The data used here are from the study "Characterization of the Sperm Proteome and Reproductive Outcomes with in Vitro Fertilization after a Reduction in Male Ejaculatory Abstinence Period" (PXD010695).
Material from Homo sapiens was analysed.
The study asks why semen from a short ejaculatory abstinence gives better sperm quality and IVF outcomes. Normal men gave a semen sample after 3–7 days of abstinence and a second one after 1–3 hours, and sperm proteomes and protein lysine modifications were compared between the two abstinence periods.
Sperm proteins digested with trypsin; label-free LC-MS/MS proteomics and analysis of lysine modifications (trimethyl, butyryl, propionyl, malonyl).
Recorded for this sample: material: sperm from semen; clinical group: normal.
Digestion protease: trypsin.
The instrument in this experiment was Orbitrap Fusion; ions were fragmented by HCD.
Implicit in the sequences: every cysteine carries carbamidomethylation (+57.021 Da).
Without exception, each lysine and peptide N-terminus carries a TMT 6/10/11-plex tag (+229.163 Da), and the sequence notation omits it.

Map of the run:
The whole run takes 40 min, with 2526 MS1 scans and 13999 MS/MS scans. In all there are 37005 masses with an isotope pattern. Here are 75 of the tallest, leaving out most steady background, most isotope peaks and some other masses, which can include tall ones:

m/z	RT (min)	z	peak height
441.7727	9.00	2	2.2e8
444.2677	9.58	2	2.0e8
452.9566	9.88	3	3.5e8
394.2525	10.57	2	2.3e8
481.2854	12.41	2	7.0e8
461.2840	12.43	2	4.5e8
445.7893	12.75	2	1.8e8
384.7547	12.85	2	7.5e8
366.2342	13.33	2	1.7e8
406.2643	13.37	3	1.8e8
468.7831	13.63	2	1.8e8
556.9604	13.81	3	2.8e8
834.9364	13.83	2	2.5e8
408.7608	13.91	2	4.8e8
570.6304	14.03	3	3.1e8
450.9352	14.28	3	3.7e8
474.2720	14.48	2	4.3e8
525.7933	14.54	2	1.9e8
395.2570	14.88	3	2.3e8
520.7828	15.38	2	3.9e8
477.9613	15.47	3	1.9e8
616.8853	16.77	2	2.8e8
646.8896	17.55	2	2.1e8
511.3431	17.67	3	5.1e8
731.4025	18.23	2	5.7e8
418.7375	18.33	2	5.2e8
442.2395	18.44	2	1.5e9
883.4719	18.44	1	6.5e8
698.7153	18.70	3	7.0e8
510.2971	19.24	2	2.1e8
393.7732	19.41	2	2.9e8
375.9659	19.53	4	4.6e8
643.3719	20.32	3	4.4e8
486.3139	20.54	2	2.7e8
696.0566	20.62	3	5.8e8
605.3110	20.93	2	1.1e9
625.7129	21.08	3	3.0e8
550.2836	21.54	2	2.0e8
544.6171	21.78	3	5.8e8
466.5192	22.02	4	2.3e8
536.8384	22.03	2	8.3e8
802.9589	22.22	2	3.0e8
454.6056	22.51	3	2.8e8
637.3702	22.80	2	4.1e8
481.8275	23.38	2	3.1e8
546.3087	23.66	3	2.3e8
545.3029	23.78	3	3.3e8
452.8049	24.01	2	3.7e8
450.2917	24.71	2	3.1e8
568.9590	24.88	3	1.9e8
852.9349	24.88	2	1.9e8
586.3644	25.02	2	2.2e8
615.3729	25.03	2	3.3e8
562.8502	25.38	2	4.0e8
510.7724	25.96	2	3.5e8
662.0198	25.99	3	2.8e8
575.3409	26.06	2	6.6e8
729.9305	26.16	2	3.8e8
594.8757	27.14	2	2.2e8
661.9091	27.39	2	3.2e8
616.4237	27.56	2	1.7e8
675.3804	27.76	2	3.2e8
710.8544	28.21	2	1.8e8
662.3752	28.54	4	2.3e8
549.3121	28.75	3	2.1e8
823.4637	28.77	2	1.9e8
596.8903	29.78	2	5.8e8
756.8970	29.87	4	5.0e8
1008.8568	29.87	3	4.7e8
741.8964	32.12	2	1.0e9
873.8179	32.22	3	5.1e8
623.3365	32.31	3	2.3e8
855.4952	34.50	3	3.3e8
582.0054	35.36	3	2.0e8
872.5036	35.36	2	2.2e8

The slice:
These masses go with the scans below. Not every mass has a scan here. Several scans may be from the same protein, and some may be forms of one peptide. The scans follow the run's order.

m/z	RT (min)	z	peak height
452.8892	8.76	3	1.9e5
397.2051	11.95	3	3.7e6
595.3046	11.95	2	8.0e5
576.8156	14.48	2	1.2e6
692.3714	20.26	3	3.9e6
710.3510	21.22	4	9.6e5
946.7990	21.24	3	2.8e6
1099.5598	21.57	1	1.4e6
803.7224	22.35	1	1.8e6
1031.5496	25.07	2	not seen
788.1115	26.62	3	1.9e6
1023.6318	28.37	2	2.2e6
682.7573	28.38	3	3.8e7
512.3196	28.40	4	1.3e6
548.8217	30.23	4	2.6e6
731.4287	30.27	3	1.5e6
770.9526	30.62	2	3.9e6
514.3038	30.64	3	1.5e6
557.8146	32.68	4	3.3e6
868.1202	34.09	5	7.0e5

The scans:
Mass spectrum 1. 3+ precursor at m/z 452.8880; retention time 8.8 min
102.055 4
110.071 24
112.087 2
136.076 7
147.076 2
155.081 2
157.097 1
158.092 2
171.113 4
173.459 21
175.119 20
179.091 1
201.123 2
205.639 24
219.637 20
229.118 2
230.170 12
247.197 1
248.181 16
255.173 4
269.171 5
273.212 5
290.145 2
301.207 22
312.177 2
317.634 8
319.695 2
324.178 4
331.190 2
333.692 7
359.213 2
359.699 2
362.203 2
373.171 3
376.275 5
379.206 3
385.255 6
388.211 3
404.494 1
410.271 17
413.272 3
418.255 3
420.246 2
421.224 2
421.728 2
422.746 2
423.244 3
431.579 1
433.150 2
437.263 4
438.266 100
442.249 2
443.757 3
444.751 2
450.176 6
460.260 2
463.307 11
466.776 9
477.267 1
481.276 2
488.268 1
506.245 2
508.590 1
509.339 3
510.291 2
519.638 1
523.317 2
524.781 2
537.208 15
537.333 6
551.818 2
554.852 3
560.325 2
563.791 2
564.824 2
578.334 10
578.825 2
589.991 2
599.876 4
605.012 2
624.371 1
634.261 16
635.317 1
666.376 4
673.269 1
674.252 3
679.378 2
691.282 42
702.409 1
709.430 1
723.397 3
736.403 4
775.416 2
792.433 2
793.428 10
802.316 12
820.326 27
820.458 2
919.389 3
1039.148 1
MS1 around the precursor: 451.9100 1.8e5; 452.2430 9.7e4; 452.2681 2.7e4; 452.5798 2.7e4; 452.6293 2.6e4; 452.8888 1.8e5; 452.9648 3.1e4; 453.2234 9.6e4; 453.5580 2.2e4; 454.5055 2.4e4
Peaks accounted for:
E immonium: 102.055
H immonium: 110.071
R-NH3 immonium: 112.087
internal GP: 155.081
y(1)-NH3: 158.092
y(1): 175.119
internal VE-CO: 201.123
b(2) 2+: 219.637
internal VE: 229.118
whole tag: 230.170
b(3) 2+: 269.171
a(1): 273.212
y(2): 290.145
b(1): 301.207
y(5) 2+: 317.634
b(4) 2+: 333.692
b(5) 2+: 362.203
a(2): 410.271
y(3)-NH3: 433.150
b(2): 438.266
y(3): 450.176
a(3): 509.339
y(4): 537.208
b(3): 537.333
y(5): 634.261
b(4): 666.376
y(6)-H2O: 673.269
y(6)-NH3: 674.252
y(6): 691.282
b(5): 723.397
y(7)-H2O: 802.316
y(7): 820.326
b(6): 820.458
y(8): 919.389
Proposed sequence: AHVEGPSCDR
Estimated confidence: 0.99

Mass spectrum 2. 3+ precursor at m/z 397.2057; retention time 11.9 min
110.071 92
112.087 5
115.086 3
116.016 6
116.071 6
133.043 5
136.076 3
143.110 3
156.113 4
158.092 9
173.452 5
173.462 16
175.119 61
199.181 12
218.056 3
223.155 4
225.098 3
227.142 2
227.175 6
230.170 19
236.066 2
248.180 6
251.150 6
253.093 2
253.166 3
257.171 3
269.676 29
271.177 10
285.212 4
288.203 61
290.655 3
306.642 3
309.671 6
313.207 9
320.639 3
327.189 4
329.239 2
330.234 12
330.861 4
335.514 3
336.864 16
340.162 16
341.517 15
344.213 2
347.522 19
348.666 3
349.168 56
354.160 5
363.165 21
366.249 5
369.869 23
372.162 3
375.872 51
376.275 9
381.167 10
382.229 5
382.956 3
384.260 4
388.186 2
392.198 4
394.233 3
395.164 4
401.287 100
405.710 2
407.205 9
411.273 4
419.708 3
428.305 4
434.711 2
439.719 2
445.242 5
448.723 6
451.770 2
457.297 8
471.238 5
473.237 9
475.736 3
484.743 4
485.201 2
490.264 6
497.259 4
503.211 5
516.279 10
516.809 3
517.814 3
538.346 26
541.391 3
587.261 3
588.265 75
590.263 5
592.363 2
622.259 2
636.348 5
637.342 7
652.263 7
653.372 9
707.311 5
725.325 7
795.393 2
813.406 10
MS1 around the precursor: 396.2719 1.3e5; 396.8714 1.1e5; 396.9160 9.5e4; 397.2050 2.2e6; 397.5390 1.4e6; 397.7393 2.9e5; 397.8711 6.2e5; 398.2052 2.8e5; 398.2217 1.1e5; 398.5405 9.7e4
Peaks accounted for:
H immonium: 110.071
R-NH3 immonium: 112.087
C(cam) immonium: 133.043
y(1)-NH3: 158.092
y(1): 175.119
internal LI-CO: 199.181
internal HL-CO: 223.155
internal DH-CO: 225.098
internal LI: 227.175
whole tag: 230.170
internal HL: 251.150
internal DH: 253.093
y(4) 2+: 269.676
y(2)-NH3: 271.177
y(2): 288.203
y(5) 2+: 327.189
p-CH4SO 3+: 375.872
y(3)-NH3: 384.260
b(4) 2+: 395.164
y(3): 401.287
y(6) 2+: 407.205
b(2)-CH4SO: 473.237
y(4): 538.346
b(3)-CH4SO: 588.265
y(5)-NH3: 636.348
b(3): 652.263
y(5): 653.372
b(4)-CH4SO: 725.325
y(6)-H2O: 795.393
y(6): 813.406
Proposed sequence: M(+15.99)CDHLIR
Estimated confidence: 0.99

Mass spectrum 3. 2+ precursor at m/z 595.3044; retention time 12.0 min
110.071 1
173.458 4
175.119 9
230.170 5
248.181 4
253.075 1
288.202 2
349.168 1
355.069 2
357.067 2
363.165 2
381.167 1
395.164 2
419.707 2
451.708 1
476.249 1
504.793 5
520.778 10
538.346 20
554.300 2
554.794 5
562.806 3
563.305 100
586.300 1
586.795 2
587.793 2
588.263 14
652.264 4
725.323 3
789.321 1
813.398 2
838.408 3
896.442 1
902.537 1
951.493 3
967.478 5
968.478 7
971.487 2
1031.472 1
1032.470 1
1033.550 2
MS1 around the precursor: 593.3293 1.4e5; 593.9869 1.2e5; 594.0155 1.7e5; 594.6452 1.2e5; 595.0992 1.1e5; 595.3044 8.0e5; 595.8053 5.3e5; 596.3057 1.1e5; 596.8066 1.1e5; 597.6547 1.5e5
The same neutral mass as scan 2, in a different charge state and at about the same time. Recurring here: scan 2's b(3), b(4) 2+, y(1), y(2), y(4) and y(6).
Peaks accounted for:
H immonium: 110.071
y(1): 175.119
whole tag: 230.170
y(2): 288.202
b(4) 2+: 395.164
b(5) 2+: 451.708
y(4): 538.346
p-CH4SO 2+: 563.305
p-H2O 2+: 586.300
p-NH3 2+: 586.795
b(3)-CH4SO: 588.263
b(3): 652.264
b(4)-CH4SO: 725.323
b(4): 789.321
y(6): 813.398
b(5)-CH4SO: 838.408
b(6)-CH4SO: 951.493
Proposed sequence: M(+15.99)CDHLIR
Estimated confidence: 0.99

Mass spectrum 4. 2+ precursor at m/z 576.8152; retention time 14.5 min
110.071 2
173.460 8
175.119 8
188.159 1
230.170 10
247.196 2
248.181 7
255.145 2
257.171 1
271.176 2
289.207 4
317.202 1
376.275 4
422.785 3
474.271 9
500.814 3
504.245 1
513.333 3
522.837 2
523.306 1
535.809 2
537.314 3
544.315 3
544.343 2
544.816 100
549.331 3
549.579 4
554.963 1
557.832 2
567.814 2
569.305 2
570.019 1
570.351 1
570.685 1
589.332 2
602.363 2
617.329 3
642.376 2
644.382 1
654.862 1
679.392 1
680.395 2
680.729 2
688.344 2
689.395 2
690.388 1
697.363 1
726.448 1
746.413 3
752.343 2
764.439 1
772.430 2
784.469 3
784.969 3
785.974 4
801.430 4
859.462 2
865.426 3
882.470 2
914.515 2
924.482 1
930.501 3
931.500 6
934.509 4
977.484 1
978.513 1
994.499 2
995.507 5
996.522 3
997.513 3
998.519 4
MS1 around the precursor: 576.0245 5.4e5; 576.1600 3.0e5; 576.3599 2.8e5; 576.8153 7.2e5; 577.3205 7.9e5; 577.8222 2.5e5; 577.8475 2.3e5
Peaks accounted for:
y(1): 175.119
whole tag: 230.170
y(2)-NH3: 271.176
a(1): 289.207
b(1): 317.202
p-CH4SO 2+: 544.816
p-H2O 2+: 567.814
y(6): 602.363
b(6)-CH4SO: 688.344
y(7): 689.395
b(6): 752.343
y(8)-CH4SO: 772.430
b(7)-CH4SO: 801.430
b(7): 865.426
b(8)-CH4SO: 914.515
b(8): 978.513
Proposed sequence: SM(+15.99)SSGGILR
Estimated confidence: 0.90
Looks chimeric with: CNIPPAPR, 2+, precursor 577.32. Ions: b(2) 504.245, y(5) 537.314, b(3) 617.329, y(7) 764.439, b(6) 882.470

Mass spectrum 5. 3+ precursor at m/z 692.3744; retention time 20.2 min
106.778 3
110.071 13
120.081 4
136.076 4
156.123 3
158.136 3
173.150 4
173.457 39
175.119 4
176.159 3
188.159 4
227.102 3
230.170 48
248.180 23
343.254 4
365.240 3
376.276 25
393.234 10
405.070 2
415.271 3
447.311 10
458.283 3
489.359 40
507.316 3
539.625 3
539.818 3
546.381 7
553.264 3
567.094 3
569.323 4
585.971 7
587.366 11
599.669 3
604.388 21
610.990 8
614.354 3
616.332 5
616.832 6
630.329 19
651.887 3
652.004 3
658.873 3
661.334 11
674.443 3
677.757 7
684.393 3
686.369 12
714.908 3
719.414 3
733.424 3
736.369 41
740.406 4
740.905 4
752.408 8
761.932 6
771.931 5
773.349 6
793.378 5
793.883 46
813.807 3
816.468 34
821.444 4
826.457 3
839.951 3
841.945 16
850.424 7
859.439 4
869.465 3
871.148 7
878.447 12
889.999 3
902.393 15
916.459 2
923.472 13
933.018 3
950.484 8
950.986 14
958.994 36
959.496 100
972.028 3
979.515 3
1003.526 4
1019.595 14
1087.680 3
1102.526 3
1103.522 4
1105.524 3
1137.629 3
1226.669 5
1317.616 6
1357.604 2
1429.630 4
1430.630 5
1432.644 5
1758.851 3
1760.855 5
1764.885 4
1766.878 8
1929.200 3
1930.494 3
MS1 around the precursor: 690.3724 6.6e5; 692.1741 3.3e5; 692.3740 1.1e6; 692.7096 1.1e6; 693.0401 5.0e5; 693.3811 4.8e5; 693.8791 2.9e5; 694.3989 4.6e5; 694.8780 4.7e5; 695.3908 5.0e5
Peaks accounted for:
Y immonium: 136.076
whole tag: 230.170
a(1): 365.240
y(1): 376.276
b(1): 393.234
y(2): 489.359
b(2): 553.264
y(6) 2+: 587.366
y(3): 604.388
b(6) 2+: 630.329
y(7) 2+: 651.887
p-H2O 3+: 686.369
y(4): 719.414
y(8) 2+: 733.424
b(8) 2+: 736.369
y(9) 2+: 761.932
b(4): 773.349
b(9) 2+: 793.883
y(5): 816.468
y(10) 2+: 841.945
b(10) 2+: 850.424
b(5): 902.393
Proposed sequence: YCGYEKPDDIK
Estimated confidence: 0.99

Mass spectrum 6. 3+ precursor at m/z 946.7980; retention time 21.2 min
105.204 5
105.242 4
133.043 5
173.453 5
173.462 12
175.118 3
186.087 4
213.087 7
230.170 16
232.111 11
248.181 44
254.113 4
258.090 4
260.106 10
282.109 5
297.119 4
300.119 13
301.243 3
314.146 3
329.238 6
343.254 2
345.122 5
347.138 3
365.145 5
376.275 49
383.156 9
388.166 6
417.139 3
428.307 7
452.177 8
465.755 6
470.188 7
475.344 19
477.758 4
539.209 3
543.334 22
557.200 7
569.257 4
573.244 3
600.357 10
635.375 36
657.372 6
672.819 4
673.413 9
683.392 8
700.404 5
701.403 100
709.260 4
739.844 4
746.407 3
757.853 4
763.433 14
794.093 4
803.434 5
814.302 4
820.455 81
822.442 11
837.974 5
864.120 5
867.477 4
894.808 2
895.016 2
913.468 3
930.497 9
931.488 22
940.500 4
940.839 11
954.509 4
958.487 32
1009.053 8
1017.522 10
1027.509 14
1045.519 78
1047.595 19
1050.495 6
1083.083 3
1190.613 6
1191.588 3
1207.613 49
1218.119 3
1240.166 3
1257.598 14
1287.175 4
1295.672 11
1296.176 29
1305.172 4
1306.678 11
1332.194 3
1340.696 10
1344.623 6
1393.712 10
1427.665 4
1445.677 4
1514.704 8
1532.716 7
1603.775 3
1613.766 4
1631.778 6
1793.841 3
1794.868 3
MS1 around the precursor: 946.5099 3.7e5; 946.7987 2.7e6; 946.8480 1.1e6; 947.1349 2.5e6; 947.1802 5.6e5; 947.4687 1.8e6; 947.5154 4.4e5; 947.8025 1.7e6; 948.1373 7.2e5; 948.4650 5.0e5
Peaks accounted for:
C(cam) immonium: 133.043
internal QG: 186.087
internal PD: 213.087
whole tag: 230.170
internal VC-CO: 232.111
internal PC: 258.090
internal VC: 260.106
internal SPD-H2O: 282.109
internal SPD: 300.119
a(1): 301.243
internal QGQ: 314.146
b(1): 329.238
internal PCS: 345.122
internal SVC: 347.138
y(1): 376.275
internal CVQ: 388.166
b(2): 428.307
y(2): 475.344
b(3): 543.334
internal PCSPD: 557.200
b(4): 600.357
y(3): 635.375
b(5)-H2O: 683.392
b(5): 701.403
y(4)-NH3: 746.407
y(4): 763.433
y(5)-NH3: 803.434
y(5): 820.455
a(7): 930.497
y(6)-NH3: 931.488
b(7): 958.487
a(8): 1017.522
b(8)-H2O: 1027.509
b(8): 1045.519
y(8): 1207.613
b(10): 1257.598
y(9): 1306.678
b(11): 1344.623
y(10): 1393.712
b(12)-H2O: 1427.665
b(12): 1445.677
b(13)-H2O: 1514.704
b(13): 1532.716
a(14): 1603.775
b(14)-H2O: 1613.766
b(14): 1631.778
Proposed sequence: VVDGTPCSPDSTSVCVQGQCVK
Estimated confidence: 0.99

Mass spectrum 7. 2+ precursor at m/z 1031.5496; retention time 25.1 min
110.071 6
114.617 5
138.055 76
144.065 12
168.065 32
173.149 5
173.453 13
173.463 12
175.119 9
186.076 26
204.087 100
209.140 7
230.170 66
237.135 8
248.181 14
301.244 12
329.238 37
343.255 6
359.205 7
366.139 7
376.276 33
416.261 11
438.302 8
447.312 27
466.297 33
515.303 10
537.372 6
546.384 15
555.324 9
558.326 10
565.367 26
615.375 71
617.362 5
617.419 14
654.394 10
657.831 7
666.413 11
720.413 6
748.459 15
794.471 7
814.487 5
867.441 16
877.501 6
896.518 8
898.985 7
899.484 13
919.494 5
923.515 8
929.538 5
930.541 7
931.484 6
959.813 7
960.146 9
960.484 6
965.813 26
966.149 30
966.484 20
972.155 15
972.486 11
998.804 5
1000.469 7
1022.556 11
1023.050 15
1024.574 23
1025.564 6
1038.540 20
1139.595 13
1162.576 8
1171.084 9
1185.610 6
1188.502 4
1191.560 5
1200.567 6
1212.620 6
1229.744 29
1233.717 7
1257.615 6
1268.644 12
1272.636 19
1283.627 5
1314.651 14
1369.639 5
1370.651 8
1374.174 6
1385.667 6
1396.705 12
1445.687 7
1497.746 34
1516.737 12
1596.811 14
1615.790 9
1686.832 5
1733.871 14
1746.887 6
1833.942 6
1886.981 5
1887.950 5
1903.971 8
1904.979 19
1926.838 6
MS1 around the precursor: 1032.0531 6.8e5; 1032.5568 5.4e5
Peaks accounted for:
H immonium: 110.071
whole tag: 230.170
a(1): 301.244
b(1): 329.238
y(1): 376.276
a(2): 438.302
y(2): 447.312
b(2): 466.297
a(3): 537.372
y(3): 546.384
b(3): 565.367
y(4): 617.419
b(9) 2+: 657.831
b(4): 666.413
y(5): 748.459
b(5): 794.471
y(13) 2+: 867.441
y(6): 877.501
b(6): 923.515
p-H2O 2+: 1022.556
p-NH3 2+: 1023.050
y(7): 1024.574
b(7): 1038.540
y(8): 1139.595
b(8): 1185.610
y(9): 1268.644
b(9): 1314.651
y(10): 1396.705
b(10): 1445.687
y(11): 1497.746
b(11): 1516.737
y(12): 1596.811
b(12): 1615.790
b(13): 1686.832
y(13): 1733.871
Proposed sequence: VHVTQEDFEMAVAK
Estimated confidence: 0.90

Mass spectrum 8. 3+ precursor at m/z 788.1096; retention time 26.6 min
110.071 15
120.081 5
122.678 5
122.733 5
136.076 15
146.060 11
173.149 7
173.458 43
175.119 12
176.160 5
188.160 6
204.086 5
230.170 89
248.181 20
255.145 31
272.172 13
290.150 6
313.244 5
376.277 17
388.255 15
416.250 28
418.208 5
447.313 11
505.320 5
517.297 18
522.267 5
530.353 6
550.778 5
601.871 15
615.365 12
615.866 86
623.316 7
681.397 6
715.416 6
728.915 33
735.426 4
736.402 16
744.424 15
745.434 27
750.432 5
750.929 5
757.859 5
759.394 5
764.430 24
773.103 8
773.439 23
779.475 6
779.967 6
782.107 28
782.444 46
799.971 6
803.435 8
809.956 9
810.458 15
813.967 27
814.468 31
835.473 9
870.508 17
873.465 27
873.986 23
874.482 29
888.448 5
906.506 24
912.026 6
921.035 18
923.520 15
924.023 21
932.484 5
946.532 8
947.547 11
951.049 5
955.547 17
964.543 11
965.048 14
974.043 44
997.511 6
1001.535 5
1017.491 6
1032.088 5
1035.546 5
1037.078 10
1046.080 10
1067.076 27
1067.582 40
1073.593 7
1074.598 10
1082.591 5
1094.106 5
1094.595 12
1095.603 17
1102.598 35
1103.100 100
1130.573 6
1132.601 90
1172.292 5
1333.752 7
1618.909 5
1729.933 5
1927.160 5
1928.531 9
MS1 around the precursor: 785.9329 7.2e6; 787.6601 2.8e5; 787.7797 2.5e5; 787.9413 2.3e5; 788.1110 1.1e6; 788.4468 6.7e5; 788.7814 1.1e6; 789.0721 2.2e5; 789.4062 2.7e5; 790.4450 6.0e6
Peaks accounted for:
Y immonium: 136.076
y(1): 175.119
whole tag: 230.170
y(2)-NH3: 255.145
y(2): 272.172
a(1): 388.255
b(1): 416.250
y(3)-NH3: 418.208
b(2): 517.297
y(4): 522.267
internal QEK: 615.365
b(6) 2+: 615.866
y(5): 623.316
b(8) 2+: 728.915
y(6): 736.402
b(4): 744.424
y(11) 2+: 745.434
b(9) 2+: 764.430
p-H2O 3+: 782.107
p-NH3 3+: 782.444
y(12) 2+: 809.956
y(12) 2+ isotope: 810.458
b(10) 2+: 813.967
b(10) 2+ isotope: 814.468
y(7): 835.473
b(11) 2+: 870.508
b(5): 873.465
y(13) 2+: 873.986
y(13) 2+ isotope: 874.482
y(8): 906.506
b(12)-H2O 2+: 912.026
b(12) 2+: 921.035
y(14) 2+: 923.520
y(14) 2+ isotope: 924.023
b(13)-H2O 2+: 955.547
b(13) 2+: 964.543
b(13) 2+ isotope: 965.048
y(15) 2+: 974.043
y(9): 1035.546
b(14)-H2O 2+: 1037.078
b(14) 2+: 1046.080
b(15) 2+: 1094.595
y(10): 1132.601
y(12): 1618.909
y(13)-NH3: 1729.933
Proposed sequence: WTVQEKPEAVLTSYPR
Estimated confidence: 0.99

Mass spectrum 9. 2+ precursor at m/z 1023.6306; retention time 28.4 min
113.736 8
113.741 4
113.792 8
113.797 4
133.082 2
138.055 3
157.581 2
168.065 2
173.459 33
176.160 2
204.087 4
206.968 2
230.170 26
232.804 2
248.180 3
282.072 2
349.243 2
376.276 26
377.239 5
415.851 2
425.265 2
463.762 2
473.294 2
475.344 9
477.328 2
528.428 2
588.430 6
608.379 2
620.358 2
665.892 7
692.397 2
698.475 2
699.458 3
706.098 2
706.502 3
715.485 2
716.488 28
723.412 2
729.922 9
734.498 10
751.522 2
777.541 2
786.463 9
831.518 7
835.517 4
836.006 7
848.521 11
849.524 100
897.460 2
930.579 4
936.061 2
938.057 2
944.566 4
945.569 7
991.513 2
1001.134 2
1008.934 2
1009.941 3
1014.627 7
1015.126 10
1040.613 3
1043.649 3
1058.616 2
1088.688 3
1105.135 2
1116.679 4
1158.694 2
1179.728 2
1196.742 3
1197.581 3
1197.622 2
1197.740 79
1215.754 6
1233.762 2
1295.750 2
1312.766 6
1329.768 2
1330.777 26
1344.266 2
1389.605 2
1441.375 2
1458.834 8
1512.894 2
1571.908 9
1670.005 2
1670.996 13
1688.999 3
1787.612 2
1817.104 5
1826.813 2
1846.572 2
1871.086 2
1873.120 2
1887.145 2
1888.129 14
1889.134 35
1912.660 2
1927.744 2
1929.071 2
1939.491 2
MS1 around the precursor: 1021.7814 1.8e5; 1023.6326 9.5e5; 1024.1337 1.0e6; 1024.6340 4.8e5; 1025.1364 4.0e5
Peaks accounted for:
whole tag: 230.170
a(1): 349.243
y(1): 376.276
b(1): 377.239
internal KD: 473.294
y(2): 475.344
y(3): 588.430
b(7) 2+: 608.379
b(8) 2+: 665.892
y(4)-H2O: 698.475
y(4)-NH3: 699.458
a(2): 706.502
y(4): 716.488
b(9) 2+: 729.922
b(2): 734.498
b(10) 2+: 786.463
y(5): 831.518
y(11) 2+: 835.517
b(3): 849.524
y(6): 930.579
p-H2O 2+: 1014.627
p-NH3 2+: 1015.126
a(6): 1088.688
b(6): 1116.679
y(9)-H2O: 1179.728
y(9): 1197.740
b(7): 1215.754
y(10)-NH3: 1295.750
y(10): 1312.766
b(8): 1330.777
b(9): 1458.834
b(10): 1571.908
b(11): 1670.996
Proposed sequence: FKDPGLVDQLVK
Estimated confidence: 0.99

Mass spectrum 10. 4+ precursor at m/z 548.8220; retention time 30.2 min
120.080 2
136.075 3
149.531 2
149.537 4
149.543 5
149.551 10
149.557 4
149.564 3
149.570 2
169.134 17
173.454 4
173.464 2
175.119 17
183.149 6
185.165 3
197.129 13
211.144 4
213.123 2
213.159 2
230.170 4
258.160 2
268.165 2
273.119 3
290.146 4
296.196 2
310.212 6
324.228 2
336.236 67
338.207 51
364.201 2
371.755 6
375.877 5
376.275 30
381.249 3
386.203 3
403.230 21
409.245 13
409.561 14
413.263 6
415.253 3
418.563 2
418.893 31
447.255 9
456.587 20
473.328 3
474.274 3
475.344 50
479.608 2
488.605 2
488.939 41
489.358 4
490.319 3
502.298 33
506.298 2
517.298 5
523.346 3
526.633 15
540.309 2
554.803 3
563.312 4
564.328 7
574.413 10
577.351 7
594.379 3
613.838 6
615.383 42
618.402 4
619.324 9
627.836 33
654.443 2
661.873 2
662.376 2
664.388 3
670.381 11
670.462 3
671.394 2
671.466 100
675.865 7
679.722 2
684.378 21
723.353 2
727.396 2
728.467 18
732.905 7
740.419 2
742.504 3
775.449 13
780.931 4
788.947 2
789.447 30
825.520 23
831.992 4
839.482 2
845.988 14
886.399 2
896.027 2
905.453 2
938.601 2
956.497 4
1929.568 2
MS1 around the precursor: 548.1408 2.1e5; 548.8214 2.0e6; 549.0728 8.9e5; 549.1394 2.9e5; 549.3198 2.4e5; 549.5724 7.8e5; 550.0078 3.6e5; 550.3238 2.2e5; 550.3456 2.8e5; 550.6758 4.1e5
Peaks accounted for:
y(1): 175.119
internal IP-CO: 183.149
internal LV-CO: 185.165
internal IP: 211.144
internal LV: 213.159
whole tag: 230.170
b(2) 2+: 258.160
y(2)-NH3: 273.119
y(2): 290.146
internal IPL: 324.228
b(4) 2+: 364.201
b(7) 3+: 375.877
y(3)-NH3: 386.203
y(3): 403.230
y(7) 2+: 413.263
b(8) 3+: 418.893
b(9) 3+: 456.587
b(10) 3+: 488.939
y(4): 502.298
b(11) 3+: 526.633
b(7)-NH3 2+: 554.803
b(7) 2+: 563.312
b(12) 3+: 564.328
y(5): 615.383
b(8)-NH3 2+: 619.324
b(8) 2+: 627.836
b(9)-NH3 2+: 675.865
b(9) 2+: 684.378
b(4): 727.396
y(6): 728.467
b(10) 2+: 732.905
b(11)-NH3 2+: 780.931
b(11) 2+: 789.447
y(7): 825.520
y(14) 2+: 839.482
b(12) 2+: 845.988
y(8): 938.601
Proposed sequence: ERPDRLEEIPLLVLDR
Estimated confidence: 0.99

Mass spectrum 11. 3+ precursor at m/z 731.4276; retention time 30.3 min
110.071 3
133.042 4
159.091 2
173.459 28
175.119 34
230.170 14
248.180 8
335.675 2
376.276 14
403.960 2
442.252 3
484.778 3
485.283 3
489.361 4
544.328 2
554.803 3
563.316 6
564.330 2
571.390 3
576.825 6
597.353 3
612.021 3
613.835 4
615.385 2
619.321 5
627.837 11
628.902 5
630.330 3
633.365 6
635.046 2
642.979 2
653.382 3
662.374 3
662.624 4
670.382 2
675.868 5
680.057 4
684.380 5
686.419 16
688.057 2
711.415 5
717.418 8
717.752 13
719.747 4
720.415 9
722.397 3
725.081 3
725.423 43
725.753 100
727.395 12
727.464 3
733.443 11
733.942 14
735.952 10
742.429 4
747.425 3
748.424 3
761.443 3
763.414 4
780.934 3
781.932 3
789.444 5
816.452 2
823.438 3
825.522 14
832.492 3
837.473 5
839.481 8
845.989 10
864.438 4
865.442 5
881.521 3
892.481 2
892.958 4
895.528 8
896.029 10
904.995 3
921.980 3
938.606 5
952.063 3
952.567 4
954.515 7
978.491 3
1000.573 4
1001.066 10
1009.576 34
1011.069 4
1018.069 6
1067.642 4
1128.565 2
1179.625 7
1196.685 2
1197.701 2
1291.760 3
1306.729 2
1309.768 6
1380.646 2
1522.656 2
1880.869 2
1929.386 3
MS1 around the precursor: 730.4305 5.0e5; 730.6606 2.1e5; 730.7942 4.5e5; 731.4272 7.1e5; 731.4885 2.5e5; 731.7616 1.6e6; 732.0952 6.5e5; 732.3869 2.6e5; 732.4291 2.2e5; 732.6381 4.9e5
The same neutral mass as scan 10, at another charge and at about the same time. Recurring here: scan 10's b(9) 2+, b(11) 2+, b(12) 2+, y(1), y(5), y(7), y(8) and y(14) 2+.
Peaks accounted for:
y(1): 175.119
whole tag: 230.170
b(5) 2+: 442.252
b(7)-NH3 2+: 554.803
b(7) 2+: 563.316
y(15) 3+: 612.021
y(5): 615.385
b(8)-NH3 2+: 619.321
b(8) 2+: 627.837
b(9)-NH3 2+: 675.868
b(9) 2+: 684.380
p-H2O 3+: 725.423
p-NH3 3+: 725.753
b(4): 727.395
y(12) 2+: 733.443
y(12) 2+ isotope: 733.942
b(11)-NH3 2+: 780.934
b(11) 2+: 789.444
y(7): 825.522
b(12)-NH3 2+: 837.473
y(14) 2+: 839.481
b(12) 2+: 845.989
b(13) 2+: 895.528
b(13) 2+ isotope: 896.029
y(8): 938.606
b(14) 2+: 952.063
b(14) 2+ isotope: 952.567
b(15)-H2O 2+: 1000.573
b(15)-NH3 2+: 1001.066
b(15) 2+: 1009.576
y(9): 1067.642
y(10): 1196.685
y(11)-H2O: 1291.760
y(11): 1309.768
Proposed sequence: ERPDRLEEIPLLVLDR
Estimated confidence: 0.99

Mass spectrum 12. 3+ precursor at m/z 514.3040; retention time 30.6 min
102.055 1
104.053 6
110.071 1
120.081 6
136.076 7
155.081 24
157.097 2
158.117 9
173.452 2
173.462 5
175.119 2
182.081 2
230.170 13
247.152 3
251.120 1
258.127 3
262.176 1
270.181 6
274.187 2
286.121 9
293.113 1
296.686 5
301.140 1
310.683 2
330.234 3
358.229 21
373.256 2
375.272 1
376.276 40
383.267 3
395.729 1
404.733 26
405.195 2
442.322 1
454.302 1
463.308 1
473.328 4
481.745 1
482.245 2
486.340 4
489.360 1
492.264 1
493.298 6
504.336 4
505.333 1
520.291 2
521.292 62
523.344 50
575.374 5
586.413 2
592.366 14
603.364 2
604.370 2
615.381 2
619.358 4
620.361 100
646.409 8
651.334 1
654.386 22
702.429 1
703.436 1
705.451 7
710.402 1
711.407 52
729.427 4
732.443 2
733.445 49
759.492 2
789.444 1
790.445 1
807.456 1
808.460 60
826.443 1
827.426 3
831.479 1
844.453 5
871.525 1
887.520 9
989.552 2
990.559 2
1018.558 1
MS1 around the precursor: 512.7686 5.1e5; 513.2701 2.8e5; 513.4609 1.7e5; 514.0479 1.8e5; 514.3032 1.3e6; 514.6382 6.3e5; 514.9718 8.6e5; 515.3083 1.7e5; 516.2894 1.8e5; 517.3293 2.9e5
Peaks accounted for:
M immonium: 104.053
F immonium: 120.081
Y immonium: 136.076
internal PG: 155.081
whole tag: 230.170
y(2) 2+: 262.176
internal PGM: 286.121
a(1): 330.234
b(1): 358.229
y(1): 376.276
y(5) 2+: 404.733
a(2): 493.298
y(2)-H2O: 505.333
b(2): 521.292
y(2): 523.344
a(3): 592.366
b(3): 620.361
y(3): 654.386
a(4): 705.451
y(4): 711.407
b(4): 733.445
y(5): 808.460
b(6): 887.520
a(7): 990.559
b(7): 1018.558
Proposed sequence: QYVIPGMFK
Estimated confidence: 0.99

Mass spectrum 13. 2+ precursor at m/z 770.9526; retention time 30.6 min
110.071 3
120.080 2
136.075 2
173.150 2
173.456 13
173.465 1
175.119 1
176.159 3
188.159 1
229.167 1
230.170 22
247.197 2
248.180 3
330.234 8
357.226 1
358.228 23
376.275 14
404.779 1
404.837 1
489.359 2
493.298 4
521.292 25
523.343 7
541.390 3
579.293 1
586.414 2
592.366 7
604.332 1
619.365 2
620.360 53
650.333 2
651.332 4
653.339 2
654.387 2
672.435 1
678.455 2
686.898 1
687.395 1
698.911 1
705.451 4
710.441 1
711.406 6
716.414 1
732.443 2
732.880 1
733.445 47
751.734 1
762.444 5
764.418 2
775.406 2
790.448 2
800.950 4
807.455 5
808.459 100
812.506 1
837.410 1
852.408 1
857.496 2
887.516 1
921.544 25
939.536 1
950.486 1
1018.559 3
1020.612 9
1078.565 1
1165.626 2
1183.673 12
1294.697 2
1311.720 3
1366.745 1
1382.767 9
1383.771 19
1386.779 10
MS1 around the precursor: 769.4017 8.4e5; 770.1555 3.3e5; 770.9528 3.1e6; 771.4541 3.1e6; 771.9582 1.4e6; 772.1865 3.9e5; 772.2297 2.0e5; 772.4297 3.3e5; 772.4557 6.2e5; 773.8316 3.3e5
The same neutral mass as scan 12, at another charge and at about the same time. The peaks in common include that scan's b(4), b(6), b(7), y(1), y(2), y(3), y(4) and y(5).
Peaks accounted for:
F immonium: 120.080
Y immonium: 136.075
whole tag: 230.170
a(1): 330.234
b(1): 358.228
y(1): 376.275
a(2): 493.298
b(2): 521.292
y(2): 523.343
a(3): 592.366
b(3): 620.360
y(3): 654.387
a(4): 705.451
y(4): 711.406
b(4)-NH3: 716.414
b(4): 733.445
p-NH3 2+: 762.444
y(5): 808.459
b(6): 887.516
y(6): 921.544
b(7): 1018.559
y(7): 1020.612
b(8): 1165.626
y(8): 1183.673
Proposed sequence: QYVIPGMFK
Estimated confidence: 0.99

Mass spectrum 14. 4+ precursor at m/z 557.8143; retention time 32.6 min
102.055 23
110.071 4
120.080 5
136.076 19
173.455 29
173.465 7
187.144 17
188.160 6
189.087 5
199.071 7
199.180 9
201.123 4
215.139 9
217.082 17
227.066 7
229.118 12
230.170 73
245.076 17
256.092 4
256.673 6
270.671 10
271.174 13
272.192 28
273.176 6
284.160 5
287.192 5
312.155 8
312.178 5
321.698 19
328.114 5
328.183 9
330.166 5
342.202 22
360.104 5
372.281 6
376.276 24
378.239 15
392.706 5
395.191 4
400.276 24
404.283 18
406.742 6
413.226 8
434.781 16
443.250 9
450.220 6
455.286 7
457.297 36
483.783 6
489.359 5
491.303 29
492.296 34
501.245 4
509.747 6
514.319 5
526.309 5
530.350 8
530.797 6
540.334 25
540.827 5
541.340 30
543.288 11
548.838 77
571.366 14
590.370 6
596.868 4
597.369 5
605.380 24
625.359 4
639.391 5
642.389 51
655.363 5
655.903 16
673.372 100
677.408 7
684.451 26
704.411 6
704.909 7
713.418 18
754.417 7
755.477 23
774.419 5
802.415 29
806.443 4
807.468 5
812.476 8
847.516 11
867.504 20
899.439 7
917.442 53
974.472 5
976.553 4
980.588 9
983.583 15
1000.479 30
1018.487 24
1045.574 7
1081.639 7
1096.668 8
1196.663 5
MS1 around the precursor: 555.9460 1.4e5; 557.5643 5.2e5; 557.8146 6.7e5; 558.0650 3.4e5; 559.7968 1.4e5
Peaks accounted for: nothing assigned
Proposed sequence: not identified

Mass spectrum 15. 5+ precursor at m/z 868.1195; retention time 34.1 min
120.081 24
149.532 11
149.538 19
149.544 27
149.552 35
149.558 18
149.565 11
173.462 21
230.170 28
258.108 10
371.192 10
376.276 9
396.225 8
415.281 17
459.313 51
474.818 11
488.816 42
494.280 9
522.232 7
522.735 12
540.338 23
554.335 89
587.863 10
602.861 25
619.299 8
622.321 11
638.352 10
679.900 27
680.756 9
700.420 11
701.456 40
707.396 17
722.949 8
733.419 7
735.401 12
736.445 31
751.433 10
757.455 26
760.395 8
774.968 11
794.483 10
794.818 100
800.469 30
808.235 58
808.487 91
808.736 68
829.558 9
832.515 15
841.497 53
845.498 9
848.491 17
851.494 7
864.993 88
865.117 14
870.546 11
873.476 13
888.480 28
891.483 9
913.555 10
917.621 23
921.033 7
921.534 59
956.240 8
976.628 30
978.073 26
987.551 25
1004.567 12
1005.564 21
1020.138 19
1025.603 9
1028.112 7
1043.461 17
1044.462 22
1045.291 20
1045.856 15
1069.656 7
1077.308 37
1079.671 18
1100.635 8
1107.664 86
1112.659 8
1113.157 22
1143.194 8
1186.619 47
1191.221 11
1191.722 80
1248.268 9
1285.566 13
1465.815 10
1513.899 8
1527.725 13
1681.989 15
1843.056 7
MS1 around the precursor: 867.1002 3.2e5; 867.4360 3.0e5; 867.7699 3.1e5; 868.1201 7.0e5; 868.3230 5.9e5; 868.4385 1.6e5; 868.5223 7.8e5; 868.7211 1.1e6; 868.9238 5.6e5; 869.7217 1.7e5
Peaks accounted for:
F immonium: 120.081
whole tag: 230.170
internal QE: 258.108
internal LQE: 371.192
y(1): 376.276
internal PGLQ: 396.225
b(3) 2+: 415.281
y(4) 2+: 459.313
b(4) 2+: 488.816
b(5) 2+: 554.335
y(6) 2+: 587.863
b(6) 2+: 602.861
internal PPGLQE: 622.321
internal PGLQEL: 638.352
b(8) 2+: 679.900
y(8)-NH3 2+: 700.420
internal PFVK: 701.456
b(9) 2+: 736.445
y(9) 2+: 757.455
y(15) 3+: 794.818
b(10) 2+: 800.469
b(3): 829.558
y(16) 3+: 832.515
y(11) 2+: 841.497
b(11) 2+: 864.993
y(4): 917.621
b(12) 2+: 921.534
b(4): 976.628
b(13) 2+: 978.073
y(12) 2+: 1020.138
y(13) 2+: 1069.656
y(23) 3+: 1077.308
a(5): 1079.671
b(5): 1107.664
y(14) 2+: 1143.194
y(15) 2+: 1191.722
y(16) 2+: 1248.268
y(9): 1513.899
y(11): 1681.989
Proposed sequence: LKEFMPPGLQELIPFVKPAPIEQEPSKK
Estimated confidence: 0.99

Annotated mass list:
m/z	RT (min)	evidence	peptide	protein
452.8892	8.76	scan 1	AHVEGPSCDR	LAMA5
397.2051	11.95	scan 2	M(+15.99)CDHLIR	LRBA
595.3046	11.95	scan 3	M(+15.99)CDHLIR	LRBA
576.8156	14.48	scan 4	SM(+15.99)SSGGILR	LRBA
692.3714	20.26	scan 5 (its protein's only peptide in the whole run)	YCGYEKPDDIK	BMP1 (rests on one peptide)
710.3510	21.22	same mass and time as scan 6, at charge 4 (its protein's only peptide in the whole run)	VVDGTPCSPDSTSVCVQGQCVK	ADAMTS1 (rests on one peptide)
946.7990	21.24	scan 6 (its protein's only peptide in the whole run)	VVDGTPCSPDSTSVCVQGQCVK	ADAMTS1 (rests on one peptide)
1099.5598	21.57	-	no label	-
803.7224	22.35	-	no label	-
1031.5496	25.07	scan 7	VHVTQEDFEMAVAK	PSMC5
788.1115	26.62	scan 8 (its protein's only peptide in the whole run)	WTVQEKPEAVLTSYPR	C2CD6 (rests on one peptide)
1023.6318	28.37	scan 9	FKDPGLVDQLVK	SARS1
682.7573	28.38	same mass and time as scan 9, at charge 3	FKDPGLVDQLVK	SARS1
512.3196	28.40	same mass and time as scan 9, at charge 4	FKDPGLVDQLVK	SARS1
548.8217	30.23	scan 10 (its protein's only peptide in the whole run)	ERPDRLEEIPLLVLDR	C1orf202 (rests on one peptide)
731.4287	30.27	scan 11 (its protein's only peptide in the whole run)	ERPDRLEEIPLLVLDR	C1orf202 (rests on one peptide)
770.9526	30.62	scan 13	QYVIPGMFK	ACO1
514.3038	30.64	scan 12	QYVIPGMFK	ACO1
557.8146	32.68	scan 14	no label	-
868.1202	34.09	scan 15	LKEFMPPGLQELIPFVKPAPIEQEPSKK	SARS1

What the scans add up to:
- Scans 2, 3 and 4: 2 peptides of Lipopolysaccharide-responsive and beige-like anchor protein (LRBA, P50851). These scans cover residues 1433-1441 and 1934-1940 of its 2863 residues.
- Scans 9 and 15: 2 peptides of Serine--tRNA ligase, cytoplasmic (SARS1, P49591). These scans cover residues 27-38 and 456-483 of its 514 residues.